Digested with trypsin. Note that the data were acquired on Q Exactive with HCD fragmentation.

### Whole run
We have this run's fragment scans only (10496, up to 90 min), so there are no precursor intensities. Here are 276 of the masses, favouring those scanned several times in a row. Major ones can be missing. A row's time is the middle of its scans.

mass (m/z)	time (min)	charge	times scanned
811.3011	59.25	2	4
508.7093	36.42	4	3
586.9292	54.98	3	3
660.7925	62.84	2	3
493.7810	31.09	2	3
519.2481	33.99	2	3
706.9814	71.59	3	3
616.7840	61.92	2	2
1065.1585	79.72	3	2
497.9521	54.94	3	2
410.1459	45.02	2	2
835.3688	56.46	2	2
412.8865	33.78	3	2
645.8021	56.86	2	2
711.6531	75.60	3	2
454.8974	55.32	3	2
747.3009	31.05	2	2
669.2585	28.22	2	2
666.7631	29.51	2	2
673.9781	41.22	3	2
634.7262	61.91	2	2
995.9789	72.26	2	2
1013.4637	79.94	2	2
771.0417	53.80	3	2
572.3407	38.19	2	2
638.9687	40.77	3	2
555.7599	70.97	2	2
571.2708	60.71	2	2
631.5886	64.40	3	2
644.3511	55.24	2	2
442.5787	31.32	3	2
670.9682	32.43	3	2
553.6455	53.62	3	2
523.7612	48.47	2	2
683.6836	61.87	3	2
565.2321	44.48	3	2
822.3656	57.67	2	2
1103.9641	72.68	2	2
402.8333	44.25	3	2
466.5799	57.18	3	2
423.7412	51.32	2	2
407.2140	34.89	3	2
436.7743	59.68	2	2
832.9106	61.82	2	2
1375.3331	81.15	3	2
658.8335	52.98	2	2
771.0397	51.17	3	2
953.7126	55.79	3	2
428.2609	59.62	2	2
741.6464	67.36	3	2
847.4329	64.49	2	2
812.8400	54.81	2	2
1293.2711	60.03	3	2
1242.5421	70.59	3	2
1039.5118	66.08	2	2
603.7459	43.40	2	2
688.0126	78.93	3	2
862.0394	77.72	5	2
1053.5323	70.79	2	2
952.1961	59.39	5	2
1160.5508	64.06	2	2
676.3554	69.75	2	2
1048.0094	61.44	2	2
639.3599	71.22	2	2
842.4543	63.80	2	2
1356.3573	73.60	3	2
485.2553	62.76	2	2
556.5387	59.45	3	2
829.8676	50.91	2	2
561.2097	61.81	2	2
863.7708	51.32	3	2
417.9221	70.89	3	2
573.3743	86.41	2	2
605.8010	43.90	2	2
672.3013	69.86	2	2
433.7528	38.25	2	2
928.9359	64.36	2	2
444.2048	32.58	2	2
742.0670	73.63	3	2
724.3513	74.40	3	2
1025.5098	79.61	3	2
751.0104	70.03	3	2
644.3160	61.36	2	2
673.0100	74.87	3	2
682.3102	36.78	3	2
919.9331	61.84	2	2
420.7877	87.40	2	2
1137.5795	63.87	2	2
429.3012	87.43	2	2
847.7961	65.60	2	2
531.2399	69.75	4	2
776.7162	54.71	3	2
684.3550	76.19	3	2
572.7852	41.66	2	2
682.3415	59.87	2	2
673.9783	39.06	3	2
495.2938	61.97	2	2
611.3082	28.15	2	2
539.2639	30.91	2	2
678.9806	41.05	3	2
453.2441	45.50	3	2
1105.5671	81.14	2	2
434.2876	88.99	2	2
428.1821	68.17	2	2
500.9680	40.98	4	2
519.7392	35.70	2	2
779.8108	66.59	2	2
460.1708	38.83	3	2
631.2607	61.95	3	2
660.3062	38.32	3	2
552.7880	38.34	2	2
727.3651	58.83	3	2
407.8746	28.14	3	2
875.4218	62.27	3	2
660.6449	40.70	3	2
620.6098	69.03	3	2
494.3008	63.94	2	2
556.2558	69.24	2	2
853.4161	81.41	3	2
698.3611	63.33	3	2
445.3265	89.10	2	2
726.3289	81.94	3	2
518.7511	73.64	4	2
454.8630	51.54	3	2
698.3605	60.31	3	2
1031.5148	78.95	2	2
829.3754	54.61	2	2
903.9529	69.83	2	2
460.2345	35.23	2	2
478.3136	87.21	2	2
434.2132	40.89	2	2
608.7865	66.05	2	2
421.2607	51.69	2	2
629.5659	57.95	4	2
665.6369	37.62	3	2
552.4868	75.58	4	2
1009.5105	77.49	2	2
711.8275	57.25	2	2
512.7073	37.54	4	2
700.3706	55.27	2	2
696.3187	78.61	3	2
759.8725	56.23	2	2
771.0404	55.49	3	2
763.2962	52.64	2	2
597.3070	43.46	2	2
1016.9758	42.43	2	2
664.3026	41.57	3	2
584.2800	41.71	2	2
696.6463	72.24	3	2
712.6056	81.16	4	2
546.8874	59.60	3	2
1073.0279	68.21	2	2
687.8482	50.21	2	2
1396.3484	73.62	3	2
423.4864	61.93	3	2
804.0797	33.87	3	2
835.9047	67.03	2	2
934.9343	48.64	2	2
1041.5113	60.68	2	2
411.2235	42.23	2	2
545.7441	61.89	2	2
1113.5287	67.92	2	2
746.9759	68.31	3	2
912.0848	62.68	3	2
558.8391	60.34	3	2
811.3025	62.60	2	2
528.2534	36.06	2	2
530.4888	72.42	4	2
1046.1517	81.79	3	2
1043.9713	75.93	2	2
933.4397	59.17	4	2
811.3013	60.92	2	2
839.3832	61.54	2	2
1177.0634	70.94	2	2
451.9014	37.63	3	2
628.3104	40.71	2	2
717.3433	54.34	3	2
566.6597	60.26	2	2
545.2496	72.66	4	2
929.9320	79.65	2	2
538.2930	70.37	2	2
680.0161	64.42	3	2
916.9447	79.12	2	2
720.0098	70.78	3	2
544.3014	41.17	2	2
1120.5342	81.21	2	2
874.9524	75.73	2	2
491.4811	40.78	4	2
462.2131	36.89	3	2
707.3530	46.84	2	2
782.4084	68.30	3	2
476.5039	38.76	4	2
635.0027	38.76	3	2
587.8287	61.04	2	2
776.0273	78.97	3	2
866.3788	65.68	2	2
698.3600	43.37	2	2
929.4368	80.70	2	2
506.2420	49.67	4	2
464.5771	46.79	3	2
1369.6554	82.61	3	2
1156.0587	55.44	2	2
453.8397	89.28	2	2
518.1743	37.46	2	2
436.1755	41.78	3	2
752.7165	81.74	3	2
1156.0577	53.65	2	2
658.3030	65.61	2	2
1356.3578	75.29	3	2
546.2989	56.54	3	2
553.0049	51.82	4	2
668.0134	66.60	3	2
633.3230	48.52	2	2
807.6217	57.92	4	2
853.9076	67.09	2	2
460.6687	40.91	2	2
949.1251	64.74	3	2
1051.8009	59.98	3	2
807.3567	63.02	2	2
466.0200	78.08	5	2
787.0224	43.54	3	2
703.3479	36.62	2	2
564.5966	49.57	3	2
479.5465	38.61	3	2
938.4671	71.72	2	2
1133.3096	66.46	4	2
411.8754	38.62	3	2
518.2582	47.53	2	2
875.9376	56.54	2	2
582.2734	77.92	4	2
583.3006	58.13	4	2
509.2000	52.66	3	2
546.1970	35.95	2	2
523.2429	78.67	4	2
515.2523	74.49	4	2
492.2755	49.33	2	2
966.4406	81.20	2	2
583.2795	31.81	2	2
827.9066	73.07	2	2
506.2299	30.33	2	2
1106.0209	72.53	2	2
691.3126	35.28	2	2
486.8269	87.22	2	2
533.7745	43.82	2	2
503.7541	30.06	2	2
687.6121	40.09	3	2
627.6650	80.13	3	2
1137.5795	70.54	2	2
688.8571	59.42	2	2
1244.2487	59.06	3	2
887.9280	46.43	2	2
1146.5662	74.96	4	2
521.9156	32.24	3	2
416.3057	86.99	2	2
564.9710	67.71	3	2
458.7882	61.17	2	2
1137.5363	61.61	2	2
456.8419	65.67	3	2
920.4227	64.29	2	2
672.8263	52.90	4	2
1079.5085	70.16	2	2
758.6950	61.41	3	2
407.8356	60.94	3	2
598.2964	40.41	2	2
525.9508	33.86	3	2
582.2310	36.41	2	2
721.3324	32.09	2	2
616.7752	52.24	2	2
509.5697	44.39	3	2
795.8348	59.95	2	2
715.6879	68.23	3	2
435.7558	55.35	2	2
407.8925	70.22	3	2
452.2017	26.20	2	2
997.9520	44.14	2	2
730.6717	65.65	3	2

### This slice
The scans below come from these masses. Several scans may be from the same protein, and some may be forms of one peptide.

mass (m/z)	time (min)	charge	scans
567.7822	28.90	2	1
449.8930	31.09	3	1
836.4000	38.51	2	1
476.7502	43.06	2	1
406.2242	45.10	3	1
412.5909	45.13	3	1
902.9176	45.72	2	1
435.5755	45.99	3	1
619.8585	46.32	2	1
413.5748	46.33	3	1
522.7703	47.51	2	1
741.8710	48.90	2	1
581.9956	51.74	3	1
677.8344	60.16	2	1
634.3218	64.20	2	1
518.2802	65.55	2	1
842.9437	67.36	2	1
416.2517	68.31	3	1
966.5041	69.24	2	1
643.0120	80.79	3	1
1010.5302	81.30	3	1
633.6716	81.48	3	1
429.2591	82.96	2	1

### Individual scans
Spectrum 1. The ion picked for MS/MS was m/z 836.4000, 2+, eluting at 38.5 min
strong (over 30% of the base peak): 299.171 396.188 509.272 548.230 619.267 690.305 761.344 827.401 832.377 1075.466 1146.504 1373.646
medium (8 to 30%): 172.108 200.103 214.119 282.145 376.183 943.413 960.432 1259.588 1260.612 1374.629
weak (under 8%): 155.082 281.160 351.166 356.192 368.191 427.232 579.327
Fragment matches:
m/z 376.183: y3
m/z 548.230: y5
m/z 619.267: y6
m/z 690.305: y7
m/z 761.344: y8
m/z 832.377: y9
m/z 960.432: y10
m/z 1075.466: y11
m/z 1146.504: y12
m/z 1259.588: y13
m/z 200.103: b2
m/z 299.171: b3
m/z 943.413: y10-NH3
m/z 281.160: b3-H2O
m/z 282.145: b3-NH3
m/z 396.188: b4-NH3
m/z 509.272: b5-NH3
m/z 579.327: b6-H2O
m/z 172.108: a2
m/z 827.401: prec-H2O++
m/z 214.119: internal VN
Ranked matches:
1. QAVNLADQAAAAGDNDK 99%

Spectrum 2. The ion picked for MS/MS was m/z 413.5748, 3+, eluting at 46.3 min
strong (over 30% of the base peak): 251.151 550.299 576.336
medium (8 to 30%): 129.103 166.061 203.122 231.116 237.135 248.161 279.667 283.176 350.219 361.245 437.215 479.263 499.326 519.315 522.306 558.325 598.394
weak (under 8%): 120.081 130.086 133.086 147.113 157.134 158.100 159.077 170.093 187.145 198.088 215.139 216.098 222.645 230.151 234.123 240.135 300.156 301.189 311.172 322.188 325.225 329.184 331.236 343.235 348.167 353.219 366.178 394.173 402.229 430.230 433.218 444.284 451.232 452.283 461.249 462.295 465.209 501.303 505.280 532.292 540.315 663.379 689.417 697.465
Fragment matches:
m/z 147.113: y1
m/z 248.161: y2
m/z 361.245: y3
m/z 462.295: y4
m/z 519.315: y5
m/z 576.336: y6
m/z 689.417: y7
m/z 251.151: b2
m/z 350.219: b3
m/z 479.263: b4
m/z 240.135: b4++
m/z 550.299: b5
m/z 663.379: b6
m/z 129.103: y1-H2O
m/z 130.086: y1-NH3
m/z 230.151: y2-H2O
m/z 343.235: y3-H2O
m/z 444.284: y4-H2O
m/z 222.645: y4-H2O++
m/z 501.303: y5-H2O
m/z 558.325: y6-H2O
m/z 279.667: y6-H2O++
m/z 461.249: b4-H2O
m/z 532.292: b5-H2O
m/z 522.306: a5
m/z 159.077: internal GT
m/z 187.145: internal TL-CO
m/z 198.088: internal GGT-H2O
m/z 215.139: internal TL
m/z 216.098: internal GGT
m/z 237.135: internal HV
m/z 300.156: internal VEA
m/z 329.184: internal LGGT
m/z 348.167: internal HVE-H2O
m/z 366.178: internal HVE
m/z 437.215: internal HVEA
Ranked matches:
1. IHVEALGGTLTK 99%

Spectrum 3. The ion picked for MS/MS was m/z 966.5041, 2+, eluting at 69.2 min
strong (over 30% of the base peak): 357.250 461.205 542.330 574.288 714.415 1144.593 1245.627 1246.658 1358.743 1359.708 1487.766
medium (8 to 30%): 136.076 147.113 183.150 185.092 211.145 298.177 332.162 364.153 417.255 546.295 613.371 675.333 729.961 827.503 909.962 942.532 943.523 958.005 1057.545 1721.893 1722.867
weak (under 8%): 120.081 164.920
Fragment matches:
m/z 147.113: y1
m/z 357.250: y3
m/z 542.330: y5
m/z 613.371: y6
m/z 714.415: y7
m/z 827.503: y8
m/z 942.532: y9
m/z 1057.545: y10
m/z 1144.593: y11
m/z 1245.627: y12
m/z 1358.743: y13
m/z 1487.766: y14
m/z 1721.893: y16
m/z 909.962: y17++
m/z 211.145: b2
m/z 298.177: b3
m/z 574.288: b5
m/z 183.150: a2
m/z 546.295: a5
m/z 958.005: prec-NH3++
m/z 185.092: internal PS
m/z 332.162: internal PSF
m/z 364.153: internal SFE
m/z 461.205: internal PSFE
m/z 675.333: internal PSFELT
m/z 120.081: imm F
Ranked matches:
1. LPSFELTSDDITAGQPLK 99%

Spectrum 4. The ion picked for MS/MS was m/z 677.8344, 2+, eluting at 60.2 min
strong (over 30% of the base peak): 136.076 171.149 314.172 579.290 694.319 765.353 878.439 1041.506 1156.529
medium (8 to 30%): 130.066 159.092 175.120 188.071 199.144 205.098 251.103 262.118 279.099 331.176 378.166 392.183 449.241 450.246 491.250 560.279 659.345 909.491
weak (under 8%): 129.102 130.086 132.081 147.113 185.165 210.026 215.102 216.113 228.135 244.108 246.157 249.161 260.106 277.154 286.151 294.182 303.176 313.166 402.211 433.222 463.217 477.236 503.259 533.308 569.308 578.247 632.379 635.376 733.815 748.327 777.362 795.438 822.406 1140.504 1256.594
Fragment matches:
m/z 175.120: y1
m/z 303.176: y2
m/z 450.246: y3
m/z 579.290: y4
m/z 694.319: y5
m/z 765.353: y6
m/z 878.439: y7
m/z 1041.506: y8
m/z 1156.529: y9
m/z 199.144: b2
m/z 314.172: b3
m/z 477.236: b4
m/z 286.151: y2-NH3
m/z 433.222: y3-NH3
m/z 748.327: y6-NH3
m/z 171.149: a2
m/z 449.241: a4
m/z 215.102: internal VD
m/z 249.161: internal YL-CO
m/z 251.103: internal DY-CO
m/z 277.154: internal YL
m/z 279.099: internal DY
m/z 378.166: internal VDY
m/z 392.183: internal DYL
m/z 463.217: internal DYLA
m/z 491.250: internal VDYL
m/z 136.076: imm Y
Ranked matches:
1. VVDYLADEFQR 99%

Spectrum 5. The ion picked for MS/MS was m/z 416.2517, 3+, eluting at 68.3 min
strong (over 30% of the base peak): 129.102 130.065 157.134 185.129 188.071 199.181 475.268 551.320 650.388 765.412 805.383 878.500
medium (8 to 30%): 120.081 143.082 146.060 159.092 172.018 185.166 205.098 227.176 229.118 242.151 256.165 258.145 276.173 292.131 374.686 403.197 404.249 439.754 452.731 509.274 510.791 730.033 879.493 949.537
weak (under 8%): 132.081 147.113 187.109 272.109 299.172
Fragment matches:
m/z 147.113: y1
m/z 404.249: y3
m/z 551.320: y4
m/z 650.388: y5
m/z 765.412: y6
m/z 878.500: y7
m/z 439.754: y7++
m/z 949.537: y8
m/z 475.268: y8++
m/z 510.791: y9++
m/z 227.176: b2
m/z 129.102: y1-H2O
m/z 258.145: y2-H2O
m/z 199.181: a2
m/z 143.082: internal AA
m/z 157.134: internal LA-CO
m/z 185.129: internal LA
m/z 229.118: internal LD
m/z 256.165: internal LAA
m/z 276.173: internal FK
m/z 120.081: imm F
Ranked matches:
1. LLAALDVFKEK 99%

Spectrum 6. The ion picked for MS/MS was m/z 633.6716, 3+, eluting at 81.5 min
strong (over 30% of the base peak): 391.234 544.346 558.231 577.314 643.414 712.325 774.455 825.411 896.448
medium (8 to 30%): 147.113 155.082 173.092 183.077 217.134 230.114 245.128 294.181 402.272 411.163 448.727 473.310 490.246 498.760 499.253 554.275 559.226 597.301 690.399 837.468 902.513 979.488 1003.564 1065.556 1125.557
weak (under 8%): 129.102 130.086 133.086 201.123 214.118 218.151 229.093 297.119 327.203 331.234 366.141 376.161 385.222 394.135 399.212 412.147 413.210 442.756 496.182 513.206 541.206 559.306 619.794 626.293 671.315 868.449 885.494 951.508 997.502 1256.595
Fragment matches:
m/z 147.113: y1
m/z 218.151: y2
m/z 331.234: y3
m/z 402.272: y4
m/z 473.310: y5
m/z 544.346: y6
m/z 643.414: y7
m/z 774.455: y8
m/z 902.513: y9
m/z 1003.564: y10
m/z 385.222: b3
m/z 597.301: b5
m/z 712.325: b6
m/z 825.411: b7
m/z 413.210: b7++
m/z 896.448: b8
m/z 448.727: b8++
m/z 997.502: b9
m/z 499.253: b9++
m/z 1125.557: b10
m/z 1256.595: b11
m/z 129.102: y1-H2O
m/z 130.086: y1-NH3
m/z 885.494: y9-NH3
m/z 979.488: b9-H2O
m/z 490.246: b9-H2O++
m/z 554.275: b10-H2O++
m/z 619.794: b11-H2O++
m/z 201.123: a2
m/z 868.449: a8
m/z 155.082: internal AT-H2O
m/z 173.092: internal AT
m/z 214.118: internal AAA
m/z 230.114: internal TQ
m/z 327.203: internal AAAL
Ranked matches:
1. DIRPDDLATQMVAAALAK 99%

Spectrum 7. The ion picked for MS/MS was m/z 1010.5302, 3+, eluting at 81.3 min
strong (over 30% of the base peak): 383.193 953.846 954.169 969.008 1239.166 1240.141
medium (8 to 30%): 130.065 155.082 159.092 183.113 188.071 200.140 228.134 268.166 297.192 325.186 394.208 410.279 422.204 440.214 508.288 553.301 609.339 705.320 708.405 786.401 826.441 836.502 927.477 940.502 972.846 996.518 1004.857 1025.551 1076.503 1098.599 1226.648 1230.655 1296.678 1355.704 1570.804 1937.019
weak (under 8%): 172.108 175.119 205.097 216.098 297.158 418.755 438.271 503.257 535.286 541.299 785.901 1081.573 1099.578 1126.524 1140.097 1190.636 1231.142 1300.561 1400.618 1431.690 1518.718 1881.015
Fragment matches:
m/z 175.119: y1
m/z 508.288: y4
m/z 609.339: y5
m/z 708.405: y6
m/z 836.502: y7
m/z 418.755: y7++
m/z 1098.599: y9
m/z 1226.648: y10
m/z 1355.704: y11
m/z 1570.804: y13
m/z 785.901: y13++
m/z 940.502: y16++
m/z 1937.019: y17
m/z 969.008: y17++
m/z 1025.551: y18++
m/z 1140.097: y20++
m/z 1190.636: y21++
m/z 1239.166: y22++
m/z 1296.678: y23++
m/z 972.846: y27+++
m/z 268.166: b3
m/z 325.186: b4
m/z 438.271: b5
m/z 553.301: b6
m/z 1081.573: y9-NH3
m/z 826.441: y14-H2O++
m/z 535.286: b6-H2O
m/z 1230.655: b13-NH3
m/z 297.192: a4
m/z 410.279: a5
m/z 1004.857: prec-NH3+++
m/z 155.082: internal GP
m/z 216.098: internal SQ
m/z 383.193: internal PGLD
m/z 541.299: internal PTTQL
m/z 786.401: y13++ M+1
Ranked matches:
1. IGPGLDPTTQLGPLVSQEQFDKVTGYLR 90%

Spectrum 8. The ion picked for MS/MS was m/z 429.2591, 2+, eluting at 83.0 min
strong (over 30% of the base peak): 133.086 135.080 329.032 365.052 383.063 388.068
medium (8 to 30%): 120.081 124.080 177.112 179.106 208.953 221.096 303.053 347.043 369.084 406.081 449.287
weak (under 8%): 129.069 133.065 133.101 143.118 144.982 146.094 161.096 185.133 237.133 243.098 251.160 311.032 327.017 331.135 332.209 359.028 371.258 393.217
Fragment matches: none made
Ranked matches: no peptide assigned

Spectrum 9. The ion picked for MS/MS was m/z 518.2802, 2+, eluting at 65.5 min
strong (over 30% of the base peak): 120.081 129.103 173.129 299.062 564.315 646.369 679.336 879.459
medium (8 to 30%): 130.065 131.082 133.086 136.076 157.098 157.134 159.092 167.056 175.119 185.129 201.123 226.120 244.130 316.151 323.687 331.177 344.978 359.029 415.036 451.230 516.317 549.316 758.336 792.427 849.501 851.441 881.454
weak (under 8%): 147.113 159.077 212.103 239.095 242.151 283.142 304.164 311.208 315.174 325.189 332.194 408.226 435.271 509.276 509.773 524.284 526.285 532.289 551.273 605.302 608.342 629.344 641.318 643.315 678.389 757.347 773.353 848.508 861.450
Fragment matches:
m/z 175.119: y1
m/z 304.164: y2
m/z 451.230: y3
m/z 564.315: y4
m/z 792.427: y6
m/z 879.459: y7
m/z 157.098: b2
m/z 244.130: b3
m/z 226.120: b3-H2O
m/z 129.103: a2
m/z 509.276: prec-H2O++
m/z 173.129: internal SI-CO
m/z 201.123: internal SI
m/z 316.151: internal SID
m/z 120.081: imm F
m/z 509.773: prec-H2O++ M+1
Ranked matches:
1. GVSIDLFER 90%

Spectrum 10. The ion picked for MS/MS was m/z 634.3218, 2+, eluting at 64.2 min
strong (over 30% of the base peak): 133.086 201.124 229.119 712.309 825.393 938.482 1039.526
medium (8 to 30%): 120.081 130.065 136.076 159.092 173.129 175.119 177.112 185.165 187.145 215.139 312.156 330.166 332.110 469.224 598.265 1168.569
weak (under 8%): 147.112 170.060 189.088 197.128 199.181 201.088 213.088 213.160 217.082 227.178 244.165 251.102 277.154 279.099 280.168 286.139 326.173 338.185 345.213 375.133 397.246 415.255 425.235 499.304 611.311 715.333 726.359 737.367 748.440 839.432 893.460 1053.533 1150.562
Fragment matches:
m/z 175.119: y1
m/z 338.185: y2
m/z 469.224: y3
m/z 598.265: y4
m/z 712.309: y5
m/z 825.393: y6
m/z 938.482: y7
m/z 1039.526: y8
m/z 1168.569: y9
m/z 229.119: b2
m/z 330.166: b3
m/z 1150.562: y9-H2O
m/z 312.156: b3-H2O
m/z 201.124: a2
m/z 187.145: internal TL-CO
m/z 197.128: internal TL-H2O
m/z 199.181: internal LL-CO
m/z 215.139: internal TL
m/z 227.178: internal LL
m/z 375.133: internal NEM
m/z 136.076: imm Y
Ranked matches:
1. VETLLNEMYR 99%

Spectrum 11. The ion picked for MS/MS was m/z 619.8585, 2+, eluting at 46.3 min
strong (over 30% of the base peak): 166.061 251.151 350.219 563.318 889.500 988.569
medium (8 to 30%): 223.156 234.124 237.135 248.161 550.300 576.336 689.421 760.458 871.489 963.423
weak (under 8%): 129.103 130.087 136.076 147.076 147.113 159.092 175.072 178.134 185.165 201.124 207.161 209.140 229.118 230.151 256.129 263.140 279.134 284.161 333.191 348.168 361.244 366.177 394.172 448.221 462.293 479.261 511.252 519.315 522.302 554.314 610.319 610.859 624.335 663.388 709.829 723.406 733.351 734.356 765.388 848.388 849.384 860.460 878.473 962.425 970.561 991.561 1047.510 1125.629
Same neutral mass as scan 2, in a different charge state and at about the same time. Recurring here: scan 2's b6, y1, y2, y3, y4, y5, y6 and y7.
Fragment matches:
m/z 147.113: y1
m/z 248.161: y2
m/z 361.244: y3
m/z 462.293: y4
m/z 519.315: y5
m/z 576.336: y6
m/z 689.421: y7
m/z 760.458: y8
m/z 889.500: y9
m/z 988.569: y10
m/z 1125.629: y11
m/z 563.318: y11++
m/z 251.151: b2
m/z 350.219: b3
m/z 479.261: b4
m/z 550.300: b5
m/z 663.388: b6
m/z 878.473: b9
m/z 991.561: b10
m/z 129.103: y1-H2O
m/z 130.087: y1-NH3
m/z 230.151: y2-H2O
m/z 871.489: y9-H2O
m/z 970.561: y10-H2O
m/z 554.314: y11-H2O++
m/z 860.460: b9-H2O
m/z 223.156: a2
m/z 522.302: a5
m/z 610.859: prec-H2O++
m/z 201.124: internal VE-CO
m/z 209.140: internal HV-CO
m/z 229.118: internal VE
m/z 237.135: internal HV
m/z 348.168: internal HVE-H2O
m/z 366.177: internal HVE
Ranked matches:
1. IHVEALGGTLTK 99%

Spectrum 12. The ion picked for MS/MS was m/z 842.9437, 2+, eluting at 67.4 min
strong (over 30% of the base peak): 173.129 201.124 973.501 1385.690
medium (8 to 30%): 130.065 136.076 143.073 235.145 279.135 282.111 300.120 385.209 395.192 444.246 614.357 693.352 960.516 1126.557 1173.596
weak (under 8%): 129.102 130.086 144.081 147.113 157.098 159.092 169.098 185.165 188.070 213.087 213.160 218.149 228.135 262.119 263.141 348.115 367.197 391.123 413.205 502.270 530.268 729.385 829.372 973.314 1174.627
Fragment matches:
m/z 147.113: y1
m/z 218.149: y2
m/z 444.246: y4
m/z 614.357: y6
m/z 729.385: y7
m/z 973.501: y9
m/z 1385.690: y13
m/z 693.352: y13++
m/z 201.124: b2
m/z 129.102: y1-H2O
m/z 130.086: y1-NH3
m/z 173.129: a2
m/z 213.087: internal PD
m/z 282.111: internal PDS-H2O
m/z 300.120: internal PDS
m/z 413.205: internal PDSI
Ranked matches:
1. TVVPDSIPFDGLPEAK 99%

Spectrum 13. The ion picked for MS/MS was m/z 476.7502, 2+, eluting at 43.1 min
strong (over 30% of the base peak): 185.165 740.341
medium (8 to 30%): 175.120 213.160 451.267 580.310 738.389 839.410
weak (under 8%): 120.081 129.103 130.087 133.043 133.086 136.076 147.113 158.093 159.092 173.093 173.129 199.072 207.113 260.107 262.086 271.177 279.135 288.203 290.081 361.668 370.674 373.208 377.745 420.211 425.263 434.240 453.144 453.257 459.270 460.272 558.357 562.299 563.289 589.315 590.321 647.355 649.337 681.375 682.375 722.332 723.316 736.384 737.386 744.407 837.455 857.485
Fragment matches:
m/z 175.120: y1
m/z 288.203: y2
m/z 451.267: y3
m/z 580.310: y4
m/z 740.341: y5
m/z 370.674: y5++
m/z 839.410: y6
m/z 420.211: y6++
m/z 213.160: b2
m/z 158.093: y1-NH3
m/z 271.177: y2-NH3
m/z 434.240: y3-NH3
m/z 562.299: y4-H2O
m/z 563.289: y4-NH3
m/z 722.332: y5-H2O
m/z 723.316: y5-NH3
m/z 361.668: y5-H2O++
m/z 185.165: a2
m/z 260.107: internal VC[Carbamidomethyl]
m/z 262.086: internal C[Carbamidomethyl]E-CO
m/z 290.081: internal C[Carbamidomethyl]E
m/z 453.144: internal C[Carbamidomethyl]EY
m/z 133.043: imm C(cam)
m/z 136.076: imm Y
Ranked matches:
1. LVC[Carbamidomethyl]EYLR 99%

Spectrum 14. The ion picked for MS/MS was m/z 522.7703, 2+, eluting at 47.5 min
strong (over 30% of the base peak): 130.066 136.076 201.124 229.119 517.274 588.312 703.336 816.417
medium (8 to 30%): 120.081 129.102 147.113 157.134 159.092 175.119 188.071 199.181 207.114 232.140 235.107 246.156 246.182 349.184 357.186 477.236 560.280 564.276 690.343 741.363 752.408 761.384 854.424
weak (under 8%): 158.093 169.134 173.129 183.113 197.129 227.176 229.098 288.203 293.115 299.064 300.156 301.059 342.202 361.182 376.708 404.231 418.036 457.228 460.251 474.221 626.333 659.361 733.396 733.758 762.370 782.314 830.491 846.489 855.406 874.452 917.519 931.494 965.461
Fragment matches:
m/z 175.119: y1
m/z 232.140: y2
m/z 361.182: y3
m/z 460.251: y4
m/z 517.274: y5
m/z 588.312: y6
m/z 703.336: y7
m/z 816.417: y8
m/z 229.119: b2
m/z 342.202: b3
m/z 457.228: b4
m/z 158.093: y1-NH3
m/z 201.124: a2
m/z 199.181: internal LL-CO
m/z 227.176: internal LL
m/z 300.156: internal LDA
Ranked matches:
1. DLLDAGVEGR 99%

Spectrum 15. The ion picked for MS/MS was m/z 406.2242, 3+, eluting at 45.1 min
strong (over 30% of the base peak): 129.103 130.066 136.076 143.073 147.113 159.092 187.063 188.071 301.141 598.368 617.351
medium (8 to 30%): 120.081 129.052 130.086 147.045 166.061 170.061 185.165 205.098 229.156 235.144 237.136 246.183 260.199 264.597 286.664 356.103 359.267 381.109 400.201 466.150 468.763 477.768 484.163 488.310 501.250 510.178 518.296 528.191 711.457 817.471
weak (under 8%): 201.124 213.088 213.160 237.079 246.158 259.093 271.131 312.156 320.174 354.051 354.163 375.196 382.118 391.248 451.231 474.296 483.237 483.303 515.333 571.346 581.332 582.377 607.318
Fragment matches:
m/z 147.113: y1
m/z 246.183: y2
m/z 359.267: y3
m/z 488.310: y4
m/z 617.351: y5
m/z 817.471: y7
m/z 477.768: y8++
m/z 400.201: b3
m/z 501.250: b4
m/z 129.103: y1-H2O
m/z 130.086: y1-NH3
m/z 229.156: y2-NH3
m/z 468.763: y8-H2O++
m/z 518.296: y9-H2O++
m/z 483.237: b4-H2O
m/z 235.144: a2
m/z 136.076: imm Y
Ranked matches:
1. YVHTVEELVK 99%

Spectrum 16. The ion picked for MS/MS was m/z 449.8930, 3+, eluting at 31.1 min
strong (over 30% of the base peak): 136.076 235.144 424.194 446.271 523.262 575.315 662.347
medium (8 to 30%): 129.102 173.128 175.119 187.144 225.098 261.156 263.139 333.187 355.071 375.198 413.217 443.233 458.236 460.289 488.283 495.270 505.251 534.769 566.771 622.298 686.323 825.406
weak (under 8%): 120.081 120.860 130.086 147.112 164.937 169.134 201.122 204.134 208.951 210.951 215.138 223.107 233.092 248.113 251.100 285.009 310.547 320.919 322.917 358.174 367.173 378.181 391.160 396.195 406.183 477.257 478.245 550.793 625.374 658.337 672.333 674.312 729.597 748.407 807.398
Fragment matches:
m/z 147.112: y1
m/z 204.134: y2
m/z 261.156: y3
m/z 375.198: y4
m/z 488.283: y5
m/z 575.315: y6
m/z 662.347: y7
m/z 825.406: y8
m/z 225.098: b2
m/z 367.173: b4
m/z 424.194: b5
m/z 523.262: b6
m/z 686.323: b7
m/z 129.102: y1-H2O
m/z 130.086: y1-NH3
m/z 358.174: y4-NH3
m/z 807.398: y8-H2O
m/z 406.183: b5-H2O
m/z 505.251: b6-H2O
m/z 378.181: b8-H2O++
m/z 495.270: a6
m/z 173.128: internal SI-CO
m/z 201.122: internal SI
m/z 235.144: internal VY-CO
m/z 263.139: internal VY
m/z 136.076: imm Y
Ranked matches:
1. HSAAGVYSSINGGK 99%

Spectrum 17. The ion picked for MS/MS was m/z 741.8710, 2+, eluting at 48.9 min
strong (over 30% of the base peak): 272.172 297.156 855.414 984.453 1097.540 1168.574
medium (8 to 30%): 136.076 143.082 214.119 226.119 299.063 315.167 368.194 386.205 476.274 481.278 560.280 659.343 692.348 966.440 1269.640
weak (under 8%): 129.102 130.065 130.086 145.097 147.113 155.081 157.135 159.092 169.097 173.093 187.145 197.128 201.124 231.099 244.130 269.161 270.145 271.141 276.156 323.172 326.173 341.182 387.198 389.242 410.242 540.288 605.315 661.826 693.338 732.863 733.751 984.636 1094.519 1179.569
Fragment matches:
m/z 147.113: y1
m/z 276.156: y2
m/z 389.242: y3
m/z 476.274: y4
m/z 605.315: y5
m/z 692.348: y6
m/z 855.414: y7
m/z 984.453: y8
m/z 1097.540: y9
m/z 1168.574: y10
m/z 143.082: b2
m/z 214.119: b3
m/z 315.167: b4
m/z 386.205: b5
m/z 129.102: y1-H2O
m/z 130.086: y1-NH3
m/z 966.440: y8-H2O
m/z 661.826: y12-H2O++
m/z 297.156: b4-H2O
m/z 368.194: b5-H2O
m/z 481.278: b6-H2O
m/z 732.863: prec-H2O++
m/z 145.097: internal AT-CO
m/z 155.081: internal AT-H2O
m/z 173.093: internal AT
m/z 201.124: internal SL
m/z 226.119: internal AAT-H2O
m/z 244.130: internal AAT
m/z 136.076: imm Y
Ranked matches:
1. AAATAIEYSESLEK 99%

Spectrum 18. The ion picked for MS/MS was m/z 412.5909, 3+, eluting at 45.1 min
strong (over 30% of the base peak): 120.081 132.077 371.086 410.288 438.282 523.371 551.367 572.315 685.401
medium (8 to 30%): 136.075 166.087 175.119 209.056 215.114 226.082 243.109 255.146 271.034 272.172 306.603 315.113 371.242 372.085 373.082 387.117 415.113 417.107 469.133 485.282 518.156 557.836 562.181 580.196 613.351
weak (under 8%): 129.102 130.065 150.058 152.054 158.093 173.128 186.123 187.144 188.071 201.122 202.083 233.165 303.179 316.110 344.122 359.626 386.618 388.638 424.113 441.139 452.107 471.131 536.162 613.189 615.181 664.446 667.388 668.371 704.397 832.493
Fragment matches:
m/z 175.119: y1
m/z 272.172: y2
m/z 371.242: y3
m/z 186.123: y3++
m/z 485.282: y4
m/z 572.315: y5
m/z 685.401: y6
m/z 438.282: b4
m/z 551.367: b5
m/z 664.446: b6
m/z 158.093: y1-NH3
m/z 255.146: y2-NH3
m/z 667.388: y6-H2O
m/z 668.371: y6-NH3
m/z 410.288: a4
m/z 523.371: a5
m/z 173.128: internal IS-CO
m/z 201.122: internal IS
m/z 202.083: internal SN
Ranked matches:
1. RAPIIISNVPR 99%

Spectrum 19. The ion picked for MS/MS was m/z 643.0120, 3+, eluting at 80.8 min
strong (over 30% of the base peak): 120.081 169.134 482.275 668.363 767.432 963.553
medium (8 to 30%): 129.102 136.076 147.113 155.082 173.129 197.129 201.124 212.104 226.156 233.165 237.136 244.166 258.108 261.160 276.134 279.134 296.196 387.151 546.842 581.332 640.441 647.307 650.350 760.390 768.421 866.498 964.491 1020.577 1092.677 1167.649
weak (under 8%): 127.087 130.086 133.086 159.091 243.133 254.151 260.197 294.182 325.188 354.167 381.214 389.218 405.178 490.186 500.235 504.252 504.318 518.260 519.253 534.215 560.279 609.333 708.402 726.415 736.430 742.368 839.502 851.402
Fragment matches:
m/z 147.113: y1
m/z 294.182: y2
m/z 381.214: y3
m/z 581.332: y5
m/z 668.363: y6
m/z 767.432: y7
m/z 866.498: y8
m/z 963.553: y9
m/z 482.275: y9++
m/z 1020.577: y10
m/z 1167.649: y11
m/z 261.160: b2
m/z 389.218: b3
m/z 518.260: b4
m/z 647.307: b5
m/z 760.390: b6
m/z 964.491: b8
m/z 129.102: y1-H2O
m/z 130.086: y1-NH3
m/z 650.350: y6-H2O
m/z 742.368: b6-H2O
m/z 233.165: a2
m/z 127.087: internal GP-CO
m/z 155.082: internal GP
m/z 169.134: internal PV-CO
m/z 173.129: internal VT-CO
m/z 197.129: internal PV
m/z 201.124: internal VT
m/z 243.133: internal EI
m/z 254.151: internal GPV
m/z 258.108: internal QE
m/z 276.134: internal FQ
m/z 296.196: internal PVV
m/z 387.151: internal QEE
m/z 405.178: internal FQE
m/z 500.235: internal QEEI
m/z 120.081: imm F
Ranked matches:
1. IFQEEIFGPVVSVTSFK 99%

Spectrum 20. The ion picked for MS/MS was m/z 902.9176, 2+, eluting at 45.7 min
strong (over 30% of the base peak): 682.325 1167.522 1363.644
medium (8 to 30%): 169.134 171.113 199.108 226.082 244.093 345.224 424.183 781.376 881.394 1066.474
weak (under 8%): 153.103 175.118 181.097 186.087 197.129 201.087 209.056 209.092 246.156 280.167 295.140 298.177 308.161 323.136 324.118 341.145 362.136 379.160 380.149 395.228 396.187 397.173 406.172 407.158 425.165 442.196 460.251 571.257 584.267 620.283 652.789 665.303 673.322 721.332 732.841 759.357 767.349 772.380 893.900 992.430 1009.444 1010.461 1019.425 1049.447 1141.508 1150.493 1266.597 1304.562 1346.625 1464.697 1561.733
Fragment matches:
m/z 175.118: y1
m/z 246.156: y2
m/z 345.224: y3
m/z 460.251: y4
m/z 620.283: y5
m/z 767.349: y6
m/z 881.394: y7
m/z 1009.444: y8
m/z 1066.474: y9
m/z 1167.522: y10
m/z 584.267: y10++
m/z 1266.597: y11
m/z 1363.644: y12
m/z 682.325: y12++
m/z 1464.697: y13
m/z 1561.733: y14
m/z 781.376: y14++
m/z 244.093: b2
m/z 341.145: b3
m/z 442.196: b4
m/z 992.430: y8-NH3
m/z 1049.447: y9-NH3
m/z 1150.493: y10-NH3
m/z 1346.625: y12-NH3
m/z 673.322: y12-H2O++
m/z 226.082: b2-H2O
m/z 323.136: b3-H2O
m/z 324.118: b3-NH3
m/z 424.183: b4-H2O
m/z 425.165: b4-NH3
m/z 169.134: internal PV-CO
m/z 171.113: internal VA
m/z 181.097: internal PT-H2O
m/z 186.087: internal GQ
m/z 197.129: internal PV
m/z 199.108: internal PT
m/z 280.167: internal TPV-H2O
m/z 298.177: internal TPV
m/z 395.228: internal PTPV
Ranked matches:
1. ENPTPVTGQNFC[Carbamidomethyl]DVAR 99%

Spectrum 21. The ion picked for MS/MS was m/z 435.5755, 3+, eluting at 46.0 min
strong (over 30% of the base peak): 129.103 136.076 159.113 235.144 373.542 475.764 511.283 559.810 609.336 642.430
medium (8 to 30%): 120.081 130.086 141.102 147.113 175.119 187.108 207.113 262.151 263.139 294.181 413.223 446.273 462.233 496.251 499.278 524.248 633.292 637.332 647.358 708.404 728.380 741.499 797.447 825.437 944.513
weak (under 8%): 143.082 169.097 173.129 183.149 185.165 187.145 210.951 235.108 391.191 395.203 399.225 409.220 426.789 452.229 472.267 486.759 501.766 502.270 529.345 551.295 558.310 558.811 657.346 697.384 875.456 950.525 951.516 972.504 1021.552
Fragment matches:
m/z 147.113: y1
m/z 294.181: y2
m/z 647.358: y6
m/z 950.525: y8
m/z 475.764: y8++
m/z 1021.552: y9
m/z 511.283: y9++
m/z 559.810: y10++
m/z 373.542: y10+++
m/z 609.336: y11++
m/z 187.108: b2
m/z 502.270: b5
m/z 129.103: y1-H2O
m/z 130.086: y1-NH3
m/z 551.295: y10-NH3++
m/z 169.097: b2-H2O
m/z 159.113: a2
m/z 472.267: internal PAFR
m/z 120.081: imm F
Ranked matches:
1. SVPAFRPGAQFK 99%

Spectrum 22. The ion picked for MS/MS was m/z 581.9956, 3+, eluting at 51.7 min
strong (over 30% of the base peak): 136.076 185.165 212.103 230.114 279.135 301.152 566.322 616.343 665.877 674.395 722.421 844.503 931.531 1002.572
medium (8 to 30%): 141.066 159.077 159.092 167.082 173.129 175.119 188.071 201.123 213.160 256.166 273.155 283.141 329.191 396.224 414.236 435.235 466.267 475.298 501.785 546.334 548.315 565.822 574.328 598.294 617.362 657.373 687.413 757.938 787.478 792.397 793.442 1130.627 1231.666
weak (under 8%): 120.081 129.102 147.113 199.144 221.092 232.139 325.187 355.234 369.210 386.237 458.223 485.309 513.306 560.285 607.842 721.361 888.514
Fragment matches:
m/z 175.119: y1
m/z 475.298: y4
m/z 546.334: y5
m/z 674.395: y7
m/z 787.478: y8
m/z 844.503: y9
m/z 931.531: y10
m/z 466.267: y10++
m/z 1002.572: y11
m/z 501.785: y11++
m/z 1130.627: y13
m/z 565.822: y13++
m/z 1231.666: y14
m/z 616.343: y14++
m/z 665.877: y15++
m/z 722.421: y16++
m/z 757.938: y17++
m/z 159.077: b2
m/z 230.114: b3
m/z 301.152: b4
m/z 414.236: b5
m/z 513.306: b6
m/z 657.373: y7-NH3
m/z 329.191: y7-NH3++
m/z 141.066: b2-H2O
m/z 212.103: b3-H2O
m/z 283.141: b4-H2O
m/z 396.224: b5-H2O
m/z 273.155: a4
m/z 386.237: a5
m/z 485.309: a6
m/z 173.129: internal VT-CO
m/z 185.165: internal LV-CO
m/z 201.123: internal VT
m/z 213.160: internal LV
m/z 256.166: internal AAL
m/z 355.234: internal AALV
m/z 566.322: y13++ M+1
Ranked matches:
1. GTAALVTGAASGLGAATAKR 99%

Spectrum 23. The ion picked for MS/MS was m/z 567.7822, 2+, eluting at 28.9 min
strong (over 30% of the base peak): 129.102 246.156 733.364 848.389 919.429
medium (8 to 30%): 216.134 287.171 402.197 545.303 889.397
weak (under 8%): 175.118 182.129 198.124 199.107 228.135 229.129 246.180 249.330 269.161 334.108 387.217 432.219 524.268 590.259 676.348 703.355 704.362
Fragment matches:
m/z 175.118: y1
m/z 246.156: y2
m/z 432.219: y4
m/z 545.303: y5
m/z 676.348: y6
m/z 733.364: y7
m/z 848.389: y8
m/z 919.429: y9
m/z 524.268: y10++
m/z 216.134: b2
m/z 287.171: b3
m/z 402.197: b4
m/z 590.259: b6
m/z 889.397: b9
m/z 229.129: y2-NH3
m/z 198.124: b2-H2O
m/z 199.107: b2-NH3
m/z 269.161: b3-H2O
Ranked matches:
1. SKADGMIADAR 99%

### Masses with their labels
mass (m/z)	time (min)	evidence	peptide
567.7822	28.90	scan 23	SKADGMIADAR
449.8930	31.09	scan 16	HSAAGVYSSINGGK
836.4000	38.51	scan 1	QAVNLADQAAAAGDNDK
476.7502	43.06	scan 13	LVC[Carbamidomethyl]EYLR
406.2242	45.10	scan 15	YVHTVEELVK
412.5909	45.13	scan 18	RAPIIISNVPR
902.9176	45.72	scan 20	ENPTPVTGQNFC[Carbamidomethyl]DVAR
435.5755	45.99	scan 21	SVPAFRPGAQFK
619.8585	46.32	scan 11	IHVEALGGTLTK
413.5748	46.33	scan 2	IHVEALGGTLTK
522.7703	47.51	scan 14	DLLDAGVEGR
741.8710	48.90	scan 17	AAATAIEYSESLEK
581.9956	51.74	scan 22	GTAALVTGAASGLGAATAKR
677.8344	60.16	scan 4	VVDYLADEFQR
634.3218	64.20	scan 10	VETLLNEMYR
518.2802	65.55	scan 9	GVSIDLFER
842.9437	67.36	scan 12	TVVPDSIPFDGLPEAK
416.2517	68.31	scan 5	LLAALDVFKEK
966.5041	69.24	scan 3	LPSFELTSDDITAGQPLK
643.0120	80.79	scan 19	IFQEEIFGPVVSVTSFK
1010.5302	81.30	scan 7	IGPGLDPTTQLGPLVSQEQFDKVTGYLR
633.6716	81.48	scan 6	DIRPDDLATQMVAAALAK
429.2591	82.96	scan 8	unlabelled